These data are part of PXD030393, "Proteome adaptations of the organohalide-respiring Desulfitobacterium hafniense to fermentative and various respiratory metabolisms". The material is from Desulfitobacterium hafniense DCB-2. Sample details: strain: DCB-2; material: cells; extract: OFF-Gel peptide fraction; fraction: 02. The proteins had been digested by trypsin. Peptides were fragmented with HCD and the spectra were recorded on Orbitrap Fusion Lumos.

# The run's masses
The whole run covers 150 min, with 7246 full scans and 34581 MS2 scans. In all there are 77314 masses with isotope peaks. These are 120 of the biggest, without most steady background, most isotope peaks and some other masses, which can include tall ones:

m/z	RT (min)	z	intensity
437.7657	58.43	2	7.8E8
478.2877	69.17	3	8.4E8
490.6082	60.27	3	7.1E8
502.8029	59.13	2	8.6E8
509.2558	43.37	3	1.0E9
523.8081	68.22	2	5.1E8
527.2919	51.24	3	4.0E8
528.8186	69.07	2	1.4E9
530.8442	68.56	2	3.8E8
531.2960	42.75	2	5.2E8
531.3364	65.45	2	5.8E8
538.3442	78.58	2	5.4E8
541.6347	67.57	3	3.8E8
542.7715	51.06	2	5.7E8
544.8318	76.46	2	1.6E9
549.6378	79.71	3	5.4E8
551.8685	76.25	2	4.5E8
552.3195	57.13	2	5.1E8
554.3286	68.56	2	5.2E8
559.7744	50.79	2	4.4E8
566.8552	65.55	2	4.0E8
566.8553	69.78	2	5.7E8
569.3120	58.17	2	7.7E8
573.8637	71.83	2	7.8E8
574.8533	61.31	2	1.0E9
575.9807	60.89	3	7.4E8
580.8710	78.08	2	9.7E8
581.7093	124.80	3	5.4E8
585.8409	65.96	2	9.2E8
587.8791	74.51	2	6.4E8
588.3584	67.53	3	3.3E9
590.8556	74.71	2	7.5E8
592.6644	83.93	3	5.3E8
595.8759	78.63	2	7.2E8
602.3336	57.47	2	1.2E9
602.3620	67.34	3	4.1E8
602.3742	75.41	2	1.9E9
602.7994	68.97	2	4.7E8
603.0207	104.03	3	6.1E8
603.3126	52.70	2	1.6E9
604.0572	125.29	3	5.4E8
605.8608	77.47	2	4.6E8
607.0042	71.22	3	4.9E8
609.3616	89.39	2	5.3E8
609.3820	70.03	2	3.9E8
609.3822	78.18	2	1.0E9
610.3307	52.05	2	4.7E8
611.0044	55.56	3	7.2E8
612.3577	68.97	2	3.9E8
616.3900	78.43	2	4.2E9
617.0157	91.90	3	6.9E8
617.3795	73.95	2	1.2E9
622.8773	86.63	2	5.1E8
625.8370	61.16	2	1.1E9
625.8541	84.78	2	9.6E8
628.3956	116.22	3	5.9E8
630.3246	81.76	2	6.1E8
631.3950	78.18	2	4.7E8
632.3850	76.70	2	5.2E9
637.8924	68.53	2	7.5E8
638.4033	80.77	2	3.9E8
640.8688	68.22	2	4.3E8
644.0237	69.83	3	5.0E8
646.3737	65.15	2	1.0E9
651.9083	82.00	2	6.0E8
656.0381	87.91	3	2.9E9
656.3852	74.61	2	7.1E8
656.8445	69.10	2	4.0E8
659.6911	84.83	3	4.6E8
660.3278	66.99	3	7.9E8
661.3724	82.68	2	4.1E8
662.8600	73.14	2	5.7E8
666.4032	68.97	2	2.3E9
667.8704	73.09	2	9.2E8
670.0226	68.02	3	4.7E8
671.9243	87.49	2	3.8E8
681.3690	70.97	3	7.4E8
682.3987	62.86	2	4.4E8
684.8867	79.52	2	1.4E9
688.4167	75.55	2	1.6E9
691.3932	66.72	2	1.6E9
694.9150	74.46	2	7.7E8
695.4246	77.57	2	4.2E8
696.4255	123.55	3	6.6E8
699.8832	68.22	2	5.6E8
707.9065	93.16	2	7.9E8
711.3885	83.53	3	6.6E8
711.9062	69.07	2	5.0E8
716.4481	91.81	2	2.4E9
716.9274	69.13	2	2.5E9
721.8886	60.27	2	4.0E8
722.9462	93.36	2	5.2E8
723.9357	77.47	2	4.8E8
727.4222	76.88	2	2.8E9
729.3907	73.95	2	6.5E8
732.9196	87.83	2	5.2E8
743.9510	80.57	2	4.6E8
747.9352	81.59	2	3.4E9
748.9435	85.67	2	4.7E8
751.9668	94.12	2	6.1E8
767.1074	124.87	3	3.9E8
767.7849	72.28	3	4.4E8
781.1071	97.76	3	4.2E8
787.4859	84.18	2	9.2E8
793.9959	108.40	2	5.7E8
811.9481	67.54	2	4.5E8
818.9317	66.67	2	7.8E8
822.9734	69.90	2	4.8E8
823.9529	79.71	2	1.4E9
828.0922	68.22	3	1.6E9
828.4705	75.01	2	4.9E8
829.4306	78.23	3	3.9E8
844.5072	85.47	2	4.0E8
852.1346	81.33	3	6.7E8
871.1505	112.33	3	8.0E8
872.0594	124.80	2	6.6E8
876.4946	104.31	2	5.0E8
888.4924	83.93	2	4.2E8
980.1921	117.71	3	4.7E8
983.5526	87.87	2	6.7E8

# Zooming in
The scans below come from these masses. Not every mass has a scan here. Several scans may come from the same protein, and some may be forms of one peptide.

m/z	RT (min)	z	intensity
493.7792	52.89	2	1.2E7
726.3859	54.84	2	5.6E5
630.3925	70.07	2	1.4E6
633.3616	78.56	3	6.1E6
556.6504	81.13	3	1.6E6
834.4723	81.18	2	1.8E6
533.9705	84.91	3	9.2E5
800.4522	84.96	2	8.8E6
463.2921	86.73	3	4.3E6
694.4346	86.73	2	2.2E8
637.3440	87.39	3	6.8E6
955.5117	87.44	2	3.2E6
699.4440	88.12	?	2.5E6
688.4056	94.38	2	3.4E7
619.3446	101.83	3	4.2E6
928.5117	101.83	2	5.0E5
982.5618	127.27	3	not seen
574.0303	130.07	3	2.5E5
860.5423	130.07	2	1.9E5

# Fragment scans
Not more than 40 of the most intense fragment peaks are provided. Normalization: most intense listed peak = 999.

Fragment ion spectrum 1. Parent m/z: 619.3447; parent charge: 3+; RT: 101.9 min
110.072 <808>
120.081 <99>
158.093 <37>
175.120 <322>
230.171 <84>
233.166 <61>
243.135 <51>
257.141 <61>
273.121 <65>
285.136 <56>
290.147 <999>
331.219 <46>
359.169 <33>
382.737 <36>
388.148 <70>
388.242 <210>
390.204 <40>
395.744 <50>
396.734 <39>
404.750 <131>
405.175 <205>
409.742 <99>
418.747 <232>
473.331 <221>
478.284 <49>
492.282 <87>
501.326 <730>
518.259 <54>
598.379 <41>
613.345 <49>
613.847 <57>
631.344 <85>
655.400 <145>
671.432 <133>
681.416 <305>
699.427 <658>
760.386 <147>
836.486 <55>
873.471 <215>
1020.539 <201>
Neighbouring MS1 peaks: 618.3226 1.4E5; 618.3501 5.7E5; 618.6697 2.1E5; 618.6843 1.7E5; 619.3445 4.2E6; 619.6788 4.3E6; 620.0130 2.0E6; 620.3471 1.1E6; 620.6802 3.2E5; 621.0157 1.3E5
Likeliest peptide: [+229.1629]-TGIPTHFIELLN[+0.9840]DR - 99%
Protein: Phosphoribosylaminoimidazole-succinocarboxamide synthase (purC, B8FP01)
Fragment annotation: 110.072 imm(H), 120.081 imm(F), 158.093 y1-NH3, 175.120 y1, 230.171 whole tag, 243.135 IE internal, 257.141 HF-CO internal, 273.121 y2-NH3, 285.136 HF internal, 290.147 y2, 331.219 b1, 388.148 y3-NH3, 388.242 b2, 390.204 FIE internal, 405.175 y3, 409.742 b6-H2O 2+, 418.747 b6 2+, 473.331 a3, 492.282 b7 2+, 501.326 b3, 518.259 y4, 598.379 b4, 613.345 b9 2+, 613.847 b9 2+ isotope, 631.344 y5, 671.432 a5, 681.416 b5-H2O, 699.427 b5, 760.386 y6, 836.486 b6, 873.471 y7, 1020.539 y8

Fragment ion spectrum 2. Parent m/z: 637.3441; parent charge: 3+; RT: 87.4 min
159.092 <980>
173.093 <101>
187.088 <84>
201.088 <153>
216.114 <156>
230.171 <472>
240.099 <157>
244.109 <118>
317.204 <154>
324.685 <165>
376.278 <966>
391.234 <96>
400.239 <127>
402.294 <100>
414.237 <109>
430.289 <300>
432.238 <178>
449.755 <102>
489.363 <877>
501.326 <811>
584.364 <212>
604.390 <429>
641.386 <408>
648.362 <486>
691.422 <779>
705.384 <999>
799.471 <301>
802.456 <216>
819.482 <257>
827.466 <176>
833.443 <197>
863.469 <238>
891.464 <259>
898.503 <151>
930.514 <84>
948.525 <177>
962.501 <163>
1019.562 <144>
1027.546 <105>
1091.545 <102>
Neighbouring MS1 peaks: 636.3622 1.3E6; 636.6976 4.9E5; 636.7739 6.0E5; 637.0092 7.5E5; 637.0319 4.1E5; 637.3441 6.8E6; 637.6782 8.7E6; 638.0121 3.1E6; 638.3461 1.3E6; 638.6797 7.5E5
Likeliest peptide: [+229.1629]-SLAM[+15.9949]GWAEQSDLK[+229.1629] - 99%
Protein: Phosphoribosylaminoimidazole-succinocarboxamide synthase (purC, B8FP01)
Fragment annotation: 159.092 imm(W), 173.093 AE-CO internal, 201.088 AE internal, 216.114 GW-CO internal, 230.171 whole tag, 244.109 GW internal, 317.204 b1, 376.278 y1, 402.294 a2, 430.289 b2, 489.363 y2, 501.326 b3, 584.364 b4-CH4SO, 604.390 y3, 641.386 b5-CH4SO, 648.362 b4, 691.422 y4, 705.384 b5, 802.456 y5-NH3, 819.482 y5, 827.466 b6-CH4SO, 863.469 a6, 891.464 b6, 898.503 b7-CH4SO, 930.514 y6-H2O, 948.525 y6, 962.501 b7, 1019.562 y7, 1027.546 b8-CH4SO, 1091.545 b8

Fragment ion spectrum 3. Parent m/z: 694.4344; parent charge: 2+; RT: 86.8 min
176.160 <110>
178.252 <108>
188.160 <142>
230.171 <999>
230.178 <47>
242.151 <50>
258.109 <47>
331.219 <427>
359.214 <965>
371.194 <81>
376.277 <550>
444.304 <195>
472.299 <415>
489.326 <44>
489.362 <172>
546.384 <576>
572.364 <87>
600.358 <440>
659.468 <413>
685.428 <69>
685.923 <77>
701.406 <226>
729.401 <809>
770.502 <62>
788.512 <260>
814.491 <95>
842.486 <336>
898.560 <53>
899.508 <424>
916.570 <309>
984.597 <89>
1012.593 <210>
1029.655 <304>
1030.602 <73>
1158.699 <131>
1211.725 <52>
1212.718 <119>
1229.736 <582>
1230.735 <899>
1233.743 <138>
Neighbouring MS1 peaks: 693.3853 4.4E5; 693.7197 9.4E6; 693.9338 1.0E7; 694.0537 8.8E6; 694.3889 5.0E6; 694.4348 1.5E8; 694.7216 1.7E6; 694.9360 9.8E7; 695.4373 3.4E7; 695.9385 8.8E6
Likeliest peptide: [+229.1629]-EIQELGLK[+229.1629] - 99%
Protein: Phosphoribosylaminoimidazole-succinocarboxamide synthase (purC, B8FP01)
Fragment annotation: 230.171 whole tag, 242.151 IQ internal, 258.109 QE internal, 331.219 a1, 359.214 b1, 371.194 IQE internal, 376.277 y1, 444.304 a2, 472.299 b2, 489.362 y2, 546.384 y3, 572.364 a3, 600.358 b3, 659.468 y4, 685.428 p-H2O 2+, 685.923 p-NH3 2+, 701.406 a4, 729.401 b4, 770.502 y5-H2O, 788.512 y5, 814.491 a5, 842.486 b5, 898.560 y6-H2O, 899.508 b6, 916.570 y6, 984.597 a7, 1012.593 b7, 1029.655 y7

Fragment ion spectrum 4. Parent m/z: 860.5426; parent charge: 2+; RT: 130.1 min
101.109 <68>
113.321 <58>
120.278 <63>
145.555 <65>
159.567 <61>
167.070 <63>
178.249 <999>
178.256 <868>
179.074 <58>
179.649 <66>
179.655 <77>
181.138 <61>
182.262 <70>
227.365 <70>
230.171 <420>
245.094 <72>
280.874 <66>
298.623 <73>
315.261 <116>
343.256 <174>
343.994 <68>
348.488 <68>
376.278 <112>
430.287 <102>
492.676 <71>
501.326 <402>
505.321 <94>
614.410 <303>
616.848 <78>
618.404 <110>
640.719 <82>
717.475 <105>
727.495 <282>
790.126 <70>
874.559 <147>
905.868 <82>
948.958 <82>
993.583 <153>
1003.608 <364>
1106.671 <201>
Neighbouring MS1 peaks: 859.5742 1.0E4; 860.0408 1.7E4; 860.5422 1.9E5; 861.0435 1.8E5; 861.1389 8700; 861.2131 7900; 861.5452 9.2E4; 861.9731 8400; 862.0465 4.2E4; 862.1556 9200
Likeliest peptide: [+229.1629]-LSALLFEVLEK[+229.1629] - 99%
Protein: Phosphoribosylaminoimidazole-succinocarboxamide synthase (purC, B8FP01)
Fragment annotation: 230.171 whole tag, 315.261 a1, 343.256 b1, 376.278 y1, 430.287 b2, 501.326 b3, 505.321 y2, 614.410 b4, 618.404 y3, 717.475 y4, 727.495 b5, 874.559 b6, 993.583 y6, 1003.608 b7, 1106.671 y7

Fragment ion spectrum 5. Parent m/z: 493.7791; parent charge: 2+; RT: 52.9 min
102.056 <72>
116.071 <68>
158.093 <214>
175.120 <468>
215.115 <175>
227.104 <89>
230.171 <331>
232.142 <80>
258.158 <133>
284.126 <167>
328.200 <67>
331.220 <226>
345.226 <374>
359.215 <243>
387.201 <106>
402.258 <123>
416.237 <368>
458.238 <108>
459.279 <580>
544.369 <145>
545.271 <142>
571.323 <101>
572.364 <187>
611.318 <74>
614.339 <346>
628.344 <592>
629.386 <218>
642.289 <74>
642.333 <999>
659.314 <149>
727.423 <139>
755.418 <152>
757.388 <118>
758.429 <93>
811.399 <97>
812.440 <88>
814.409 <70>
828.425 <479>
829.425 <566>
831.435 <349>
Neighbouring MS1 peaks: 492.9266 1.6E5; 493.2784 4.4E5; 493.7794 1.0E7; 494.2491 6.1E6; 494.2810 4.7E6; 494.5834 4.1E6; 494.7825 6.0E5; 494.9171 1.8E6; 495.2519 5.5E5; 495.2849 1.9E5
Likeliest peptide: [+229.1629]-EGPEIGR - 99%
Protein: Polynucleotide adenylyltransferase region (Dhaf_3428, B8FPL4)
Fragment annotation: 102.056 imm(E), 158.093 y1-NH3, 175.120 y1, 215.115 y2-NH3, 227.104 PE internal, 230.171 whole tag, 232.142 y2, 284.126 GPE internal, 328.200 y3-NH3, 331.220 a1, 345.226 y3, 359.215 b1, 416.237 b2, 571.323 y5, 611.318 y6-NH3, 614.339 a4, 628.344 y6, 642.333 b4, 727.423 a5, 755.418 b5, 812.440 b6

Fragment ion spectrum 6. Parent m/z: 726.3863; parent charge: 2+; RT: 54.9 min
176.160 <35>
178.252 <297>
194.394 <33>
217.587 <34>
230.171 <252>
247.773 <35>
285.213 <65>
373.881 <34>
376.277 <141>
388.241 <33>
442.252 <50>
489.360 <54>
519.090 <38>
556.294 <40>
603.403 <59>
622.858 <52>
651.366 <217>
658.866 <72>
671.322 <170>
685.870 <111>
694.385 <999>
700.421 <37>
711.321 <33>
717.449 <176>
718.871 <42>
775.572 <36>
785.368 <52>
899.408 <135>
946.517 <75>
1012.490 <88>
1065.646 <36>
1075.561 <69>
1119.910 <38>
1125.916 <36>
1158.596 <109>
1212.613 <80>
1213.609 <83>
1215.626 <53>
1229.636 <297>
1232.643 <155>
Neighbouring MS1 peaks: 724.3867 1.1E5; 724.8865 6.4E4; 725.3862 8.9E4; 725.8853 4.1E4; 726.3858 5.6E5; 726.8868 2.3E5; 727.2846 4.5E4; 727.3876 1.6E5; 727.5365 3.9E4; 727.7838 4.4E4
Likeliest peptide: [+229.1629]-M[+15.9949]ENDNNLK[+229.1629] - 90%
Protein: Nitrogen regulatory protein P-II (Dhaf_1788, B8FQE4)
Fragment annotation: 230.171 whole tag, 376.277 y1, 442.252 b2-CH4SO, 489.360 y2, 556.294 b3-CH4SO, 603.403 y3, 671.322 b4-CH4SO, 694.385 p-CH4SO 2+, 700.421 y4-NH3, 717.449 y4, 785.368 b5-CH4SO, 899.408 b6-CH4SO, 946.517 y6, 1012.490 b7-CH4SO, 1075.561 y7

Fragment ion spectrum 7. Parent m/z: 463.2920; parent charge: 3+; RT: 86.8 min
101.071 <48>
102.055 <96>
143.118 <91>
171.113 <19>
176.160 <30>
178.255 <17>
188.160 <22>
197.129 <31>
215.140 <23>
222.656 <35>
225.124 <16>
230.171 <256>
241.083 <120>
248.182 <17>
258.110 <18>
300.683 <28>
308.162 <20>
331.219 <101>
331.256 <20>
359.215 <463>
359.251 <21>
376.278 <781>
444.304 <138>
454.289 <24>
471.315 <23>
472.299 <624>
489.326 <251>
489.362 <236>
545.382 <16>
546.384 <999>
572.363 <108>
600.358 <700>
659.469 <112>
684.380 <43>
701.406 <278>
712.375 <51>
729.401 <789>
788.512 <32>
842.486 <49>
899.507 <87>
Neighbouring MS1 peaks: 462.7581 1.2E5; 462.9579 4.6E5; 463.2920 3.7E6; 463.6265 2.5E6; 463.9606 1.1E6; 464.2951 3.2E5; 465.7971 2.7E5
Same neutral mass as scan 3, at another charge and at about the same time. The peaks in common include scan 3's b4, b5, b6, y1, y2, y3, y4 and y5.
Likeliest peptide: [+229.1629]-EIQELGLK[+229.1629] - 99%
Protein: Phosphoribosylaminoimidazole-succinocarboxamide synthase (purC, B8FP01)
Fragment annotation: 101.071 imm(Q), 102.055 imm(E), 143.118 LG-CO internal, 171.113 LG internal, 230.171 whole tag, 258.110 QE internal, 331.219 a1, 359.215 b1, 359.251 y1-NH3, 376.278 y1, 444.304 a2, 454.289 b2-H2O, 472.299 b2, 489.362 y2, 546.384 y3, 572.363 a3, 600.358 b3, 659.469 y4, 701.406 a4, 712.375 b4-NH3, 729.401 b4, 788.512 y5, 842.486 b5, 899.507 b6

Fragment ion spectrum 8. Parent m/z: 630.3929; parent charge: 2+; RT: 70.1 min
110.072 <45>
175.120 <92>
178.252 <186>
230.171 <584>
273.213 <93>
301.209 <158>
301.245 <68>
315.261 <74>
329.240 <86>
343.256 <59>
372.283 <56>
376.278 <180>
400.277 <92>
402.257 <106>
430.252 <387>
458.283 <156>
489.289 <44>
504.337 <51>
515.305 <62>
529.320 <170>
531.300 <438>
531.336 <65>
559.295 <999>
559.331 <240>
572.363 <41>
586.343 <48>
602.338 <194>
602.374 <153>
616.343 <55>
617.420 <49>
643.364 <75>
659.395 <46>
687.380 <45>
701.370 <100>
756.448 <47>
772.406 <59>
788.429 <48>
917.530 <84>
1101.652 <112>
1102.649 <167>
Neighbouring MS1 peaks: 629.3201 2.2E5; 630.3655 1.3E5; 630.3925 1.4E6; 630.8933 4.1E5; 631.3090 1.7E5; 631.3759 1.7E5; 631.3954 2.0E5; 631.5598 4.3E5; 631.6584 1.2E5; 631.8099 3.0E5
Likeliest peptide: [+229.1629]-INGELQK[+229.1629] - 90%
Protein: Phosphoribosylaminoimidazole-succinocarboxamide synthase (purC, B8FP01)
Fragment annotation: 230.171 whole tag, 315.261 a1, 343.256 b1, 376.278 y1, 504.337 y2, 617.420 y3, 643.364 b4, 756.448 b5, 917.530 y6

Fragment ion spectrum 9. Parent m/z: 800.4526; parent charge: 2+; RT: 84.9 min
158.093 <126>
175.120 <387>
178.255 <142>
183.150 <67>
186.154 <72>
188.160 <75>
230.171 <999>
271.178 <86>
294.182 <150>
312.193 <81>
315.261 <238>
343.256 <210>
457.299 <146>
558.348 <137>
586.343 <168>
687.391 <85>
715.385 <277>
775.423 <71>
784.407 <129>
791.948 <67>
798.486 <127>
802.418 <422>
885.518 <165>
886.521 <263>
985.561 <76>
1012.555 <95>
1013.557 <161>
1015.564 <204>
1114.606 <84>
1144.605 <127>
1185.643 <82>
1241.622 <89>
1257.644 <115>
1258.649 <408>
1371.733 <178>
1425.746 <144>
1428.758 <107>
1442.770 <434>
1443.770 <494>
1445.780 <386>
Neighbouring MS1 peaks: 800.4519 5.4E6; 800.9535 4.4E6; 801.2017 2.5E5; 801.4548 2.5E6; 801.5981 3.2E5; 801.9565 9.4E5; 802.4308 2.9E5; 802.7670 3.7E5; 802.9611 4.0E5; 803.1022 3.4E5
Likeliest peptide: [+229.1629]-LNEESPLTAQLR - 99%
Protein: Phosphohistidine phosphatase, SixA (Dhaf_2108, B8FS06)
Fragment annotation: 158.093 y1-NH3, 175.120 y1, 230.171 whole tag, 271.178 y2-NH3, 294.182 PLT-H2O internal, 312.193 PLT internal, 315.261 a1, 343.256 b1, 457.299 b2, 558.348 a3, 586.343 b3, 687.391 a4, 715.385 b4, 784.407 b5-H2O, 798.486 y7, 802.418 b5, 885.518 y8, 1012.555 b7, 1257.644 y11

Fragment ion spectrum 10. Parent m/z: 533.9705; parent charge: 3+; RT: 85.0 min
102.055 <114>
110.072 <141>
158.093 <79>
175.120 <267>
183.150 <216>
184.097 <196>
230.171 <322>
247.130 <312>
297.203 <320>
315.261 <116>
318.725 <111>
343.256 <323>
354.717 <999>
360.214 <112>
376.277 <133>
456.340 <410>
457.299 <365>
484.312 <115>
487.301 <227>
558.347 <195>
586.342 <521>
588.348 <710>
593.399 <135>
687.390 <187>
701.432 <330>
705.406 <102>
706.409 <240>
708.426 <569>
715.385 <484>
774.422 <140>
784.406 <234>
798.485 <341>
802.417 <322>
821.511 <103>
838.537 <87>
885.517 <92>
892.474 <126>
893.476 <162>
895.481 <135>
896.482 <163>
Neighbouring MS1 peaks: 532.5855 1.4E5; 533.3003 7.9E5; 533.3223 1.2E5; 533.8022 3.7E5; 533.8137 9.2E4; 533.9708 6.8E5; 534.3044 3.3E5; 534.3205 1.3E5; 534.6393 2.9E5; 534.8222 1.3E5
Same neutral mass as scan 9, in a different charge state and at about the same time. The peaks in common include scan 9's b1, b2, b3, b4, b5, y1, y7 and y8.
Likeliest peptide: [+229.1629]-LNEESPLTAQLR - 99%
Protein: Phosphohistidine phosphatase, SixA (Dhaf_2108, B8FS06)
Fragment annotation: 102.055 imm(E), 158.093 y1-NH3, 175.120 y1, 230.171 whole tag, 315.261 a1, 343.256 b1, 457.299 b2, 487.301 y4, 558.347 a3, 586.342 b3, 588.348 y5, 687.390 a4, 701.432 y6, 715.385 b4, 774.422 a5, 784.406 b5-H2O, 798.485 y7, 802.417 b5, 885.517 y8

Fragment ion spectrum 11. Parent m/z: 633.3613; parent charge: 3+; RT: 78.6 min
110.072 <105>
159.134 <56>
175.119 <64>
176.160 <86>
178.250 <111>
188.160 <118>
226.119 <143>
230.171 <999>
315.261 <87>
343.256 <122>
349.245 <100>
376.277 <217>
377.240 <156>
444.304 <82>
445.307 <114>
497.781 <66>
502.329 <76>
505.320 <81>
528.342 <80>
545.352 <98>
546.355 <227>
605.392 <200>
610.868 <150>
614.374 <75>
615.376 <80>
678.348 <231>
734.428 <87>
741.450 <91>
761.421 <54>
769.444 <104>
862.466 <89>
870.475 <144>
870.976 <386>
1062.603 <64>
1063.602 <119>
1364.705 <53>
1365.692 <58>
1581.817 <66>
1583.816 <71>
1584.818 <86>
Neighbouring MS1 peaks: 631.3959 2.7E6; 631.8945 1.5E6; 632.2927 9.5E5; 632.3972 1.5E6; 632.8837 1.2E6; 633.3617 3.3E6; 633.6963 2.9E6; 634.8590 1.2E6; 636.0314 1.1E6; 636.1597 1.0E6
Likeliest peptide: [+229.1629]-FWDK[+229.1629]ETQEK[+229.1629] - 99%
Protein: Phosphoribosylaminoimidazole-succinocarboxamide synthase (purC, B8FP01)
Fragment annotation: 230.171 whole tag, 349.245 a1, 376.277 y1, 377.240 b1, 505.320 y2, 610.868 y6 2+, 678.348 b3, 734.428 y4, 761.421 y8 2+

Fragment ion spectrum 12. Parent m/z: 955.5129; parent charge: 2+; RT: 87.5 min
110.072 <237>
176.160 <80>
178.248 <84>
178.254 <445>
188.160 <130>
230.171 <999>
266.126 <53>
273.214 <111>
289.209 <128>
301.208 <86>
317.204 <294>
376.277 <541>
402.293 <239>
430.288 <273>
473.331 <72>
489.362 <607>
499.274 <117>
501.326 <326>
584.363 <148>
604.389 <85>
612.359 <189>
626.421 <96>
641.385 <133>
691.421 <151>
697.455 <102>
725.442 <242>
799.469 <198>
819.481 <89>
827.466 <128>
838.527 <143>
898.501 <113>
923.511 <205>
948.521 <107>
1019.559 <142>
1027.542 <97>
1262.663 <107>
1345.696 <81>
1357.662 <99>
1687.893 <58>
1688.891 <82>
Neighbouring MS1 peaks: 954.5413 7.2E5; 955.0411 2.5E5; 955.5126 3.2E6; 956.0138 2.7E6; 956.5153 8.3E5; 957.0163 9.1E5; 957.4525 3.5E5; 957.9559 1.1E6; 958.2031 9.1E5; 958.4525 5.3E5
Same neutral mass as scan 2, in a different charge state and at about the same time. Shared peaks include scan 2's b3, y1, y2, y3, y4, y5, y6 and y7.
Likeliest peptide: [+229.1629]-SLAM[+15.9949]GWAEQSDLK[+229.1629] - 98%
Protein: Phosphoribosylaminoimidazole-succinocarboxamide synthase (purC, B8FP01)
Fragment annotation: 230.171 whole tag, 289.209 a1, 317.204 b1, 376.277 y1, 402.293 a2, 430.288 b2, 473.331 a3, 489.362 y2, 501.326 b3, 584.363 b4-CH4SO, 604.389 y3, 641.385 b5-CH4SO, 691.421 y4, 819.481 y5, 827.466 b6-CH4SO, 898.501 b7-CH4SO, 923.511 p-CH4SO 2+, 948.521 y6, 1019.559 y7, 1027.542 b8-CH4SO, 1262.663 y9, 1345.696 y10-CH4SO, 1357.662 b11-CH4SO

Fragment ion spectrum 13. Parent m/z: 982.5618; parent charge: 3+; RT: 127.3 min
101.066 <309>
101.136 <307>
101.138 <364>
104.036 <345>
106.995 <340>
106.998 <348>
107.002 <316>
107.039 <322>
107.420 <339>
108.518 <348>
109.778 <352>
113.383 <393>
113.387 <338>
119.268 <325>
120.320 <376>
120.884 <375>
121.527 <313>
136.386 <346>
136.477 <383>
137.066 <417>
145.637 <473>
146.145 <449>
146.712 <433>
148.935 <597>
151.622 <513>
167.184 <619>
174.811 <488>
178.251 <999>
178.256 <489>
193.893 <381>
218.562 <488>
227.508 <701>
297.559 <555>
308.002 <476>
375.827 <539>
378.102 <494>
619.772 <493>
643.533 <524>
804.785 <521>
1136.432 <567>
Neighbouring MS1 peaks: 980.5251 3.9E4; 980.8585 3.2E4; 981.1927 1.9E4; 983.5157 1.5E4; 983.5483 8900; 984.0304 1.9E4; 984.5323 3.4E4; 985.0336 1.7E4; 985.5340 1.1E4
Likeliest peptide: unknown

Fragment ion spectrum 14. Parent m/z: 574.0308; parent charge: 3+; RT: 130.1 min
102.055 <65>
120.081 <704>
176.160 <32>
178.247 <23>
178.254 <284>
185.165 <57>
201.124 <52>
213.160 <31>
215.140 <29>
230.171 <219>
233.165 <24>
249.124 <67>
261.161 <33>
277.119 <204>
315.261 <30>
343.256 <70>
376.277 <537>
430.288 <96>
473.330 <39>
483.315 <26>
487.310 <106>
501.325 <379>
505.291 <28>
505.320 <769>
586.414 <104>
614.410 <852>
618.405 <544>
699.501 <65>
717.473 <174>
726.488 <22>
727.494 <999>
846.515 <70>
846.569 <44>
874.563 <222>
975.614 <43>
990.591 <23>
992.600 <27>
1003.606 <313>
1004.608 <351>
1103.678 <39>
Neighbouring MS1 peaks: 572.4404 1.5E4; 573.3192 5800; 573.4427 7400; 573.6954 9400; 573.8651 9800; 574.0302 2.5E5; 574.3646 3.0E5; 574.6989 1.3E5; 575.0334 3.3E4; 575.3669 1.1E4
Same neutral mass as scan 4, at another charge and at about the same time. Recurring here: that scan's b4, b5, b6, b7, y1, y2, y3 and y4.
Likeliest peptide: [+229.1629]-LSALLFEVLEK[+229.1629] - 99%
Protein: Phosphoribosylaminoimidazole-succinocarboxamide synthase (purC, B8FP01)
Fragment annotation: 102.055 imm(E), 120.081 imm(F), 185.165 VL-CO internal, 213.160 VL internal, 230.171 whole tag, 233.165 LF-CO internal, 249.124 FE-CO internal, 261.161 LF internal, 277.119 FE internal, 315.261 a1, 343.256 b1, 376.277 y1, 430.288 b2, 473.330 a3, 483.315 b3-H2O, 487.310 y2-H2O, 501.325 b3, 505.320 y2, 586.414 a4, 614.410 b4, 618.405 y3, 699.501 a5, 717.473 y4, 727.494 b5, 846.515 y5, 846.569 a6, 874.563 b6, 975.614 a7, 1003.606 b7, 1004.608 b7 isotope

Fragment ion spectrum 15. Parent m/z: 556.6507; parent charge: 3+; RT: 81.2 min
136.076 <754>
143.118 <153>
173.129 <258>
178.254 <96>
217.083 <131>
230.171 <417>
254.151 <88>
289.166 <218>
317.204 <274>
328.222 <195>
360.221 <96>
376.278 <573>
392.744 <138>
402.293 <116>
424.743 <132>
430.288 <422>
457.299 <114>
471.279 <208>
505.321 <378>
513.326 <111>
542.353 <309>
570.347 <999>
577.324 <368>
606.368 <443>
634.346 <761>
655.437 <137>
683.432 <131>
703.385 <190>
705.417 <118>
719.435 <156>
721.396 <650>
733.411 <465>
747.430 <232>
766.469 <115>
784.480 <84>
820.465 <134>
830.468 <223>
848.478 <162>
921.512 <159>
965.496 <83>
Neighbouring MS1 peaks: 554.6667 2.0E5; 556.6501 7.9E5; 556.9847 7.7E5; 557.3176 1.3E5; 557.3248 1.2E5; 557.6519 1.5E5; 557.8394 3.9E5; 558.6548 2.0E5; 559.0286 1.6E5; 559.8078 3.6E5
Likeliest peptide: [+229.1629]-SIM[+15.9949]GITVDTEK[+229.1629] - 99%
Protein: Nitrogen regulatory protein P-II (Dhaf_1788, B8FQE4)
Fragment annotation: 217.083 DT internal, 230.171 whole tag, 317.204 b1, 376.278 y1, 402.293 a2, 430.288 b2, 505.321 y2, 513.326 b3-CH4SO, 570.347 b4-CH4SO, 577.324 b3, 606.368 y3, 634.346 b4, 683.432 b5-CH4SO, 703.385 y4-H2O, 719.435 a5, 721.396 y4, 747.430 b5, 784.480 b6-CH4SO, 820.465 y5, 830.468 b6-H2O, 848.478 b6, 921.512 y6

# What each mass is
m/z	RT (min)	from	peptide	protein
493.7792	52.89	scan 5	[+229.1629]-EGPEIGR	Polynucleotide adenylyltransferase region (B8FPL4)
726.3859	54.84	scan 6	[+229.1629]-M[+15.9949]ENDNNLK[+229.1629]	Nitrogen regulatory protein P-II (B8FQE4)
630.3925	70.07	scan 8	[+229.1629]-INGELQK[+229.1629]	purC
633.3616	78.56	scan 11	[+229.1629]-FWDK[+229.1629]ETQEK[+229.1629]	purC
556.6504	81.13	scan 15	[+229.1629]-SIM[+15.9949]GITVDTEK[+229.1629]	Nitrogen regulatory protein P-II (B8FQE4)
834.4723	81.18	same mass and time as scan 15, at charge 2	[+229.1629]-SIM[+15.9949]GITVDTEK[+229.1629]	Nitrogen regulatory protein P-II (B8FQE4)
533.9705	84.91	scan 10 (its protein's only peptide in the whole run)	[+229.1629]-LNEESPLTAQLR	Phosphohistidine phosphatase, SixA (B8FS06) (rests on one peptide)
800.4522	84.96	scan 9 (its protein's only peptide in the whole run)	[+229.1629]-LNEESPLTAQLR	Phosphohistidine phosphatase, SixA (B8FS06) (rests on one peptide)
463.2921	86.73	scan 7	[+229.1629]-EIQELGLK[+229.1629]	purC
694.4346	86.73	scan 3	[+229.1629]-EIQELGLK[+229.1629]	purC
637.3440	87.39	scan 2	[+229.1629]-SLAM[+15.9949]GWAEQSDLK[+229.1629]	purC
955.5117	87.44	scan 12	[+229.1629]-SLAM[+15.9949]GWAEQSDLK[+229.1629]	purC
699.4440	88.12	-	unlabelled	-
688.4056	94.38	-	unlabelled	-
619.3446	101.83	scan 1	[+229.1629]-TGIPTHFIELLN[+0.9840]DR	purC
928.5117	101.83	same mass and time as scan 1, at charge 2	[+229.1629]-TGIPTHFIELLN[+0.9840]DR	purC
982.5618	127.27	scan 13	unlabelled	-
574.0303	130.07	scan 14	[+229.1629]-LSALLFEVLEK[+229.1629]	purC
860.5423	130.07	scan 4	[+229.1629]-LSALLFEVLEK[+229.1629]	purC

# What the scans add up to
- Scans 1, 2, 3, 4, 7, 8, 11, 12 and 14: 6 peptides of Phosphoribosylaminoimidazole-succinocarboxamide synthase (purC, B8FP01). These scans cover residues 53-77, 137-164 and 200-208 of its 238 residues.
- Scans 6 and 15: 2 peptides of Nitrogen regulatory protein P-II (Dhaf_1788, B8FQE4). These scans cover residues 1-8 and 48-58 of its 103 residues.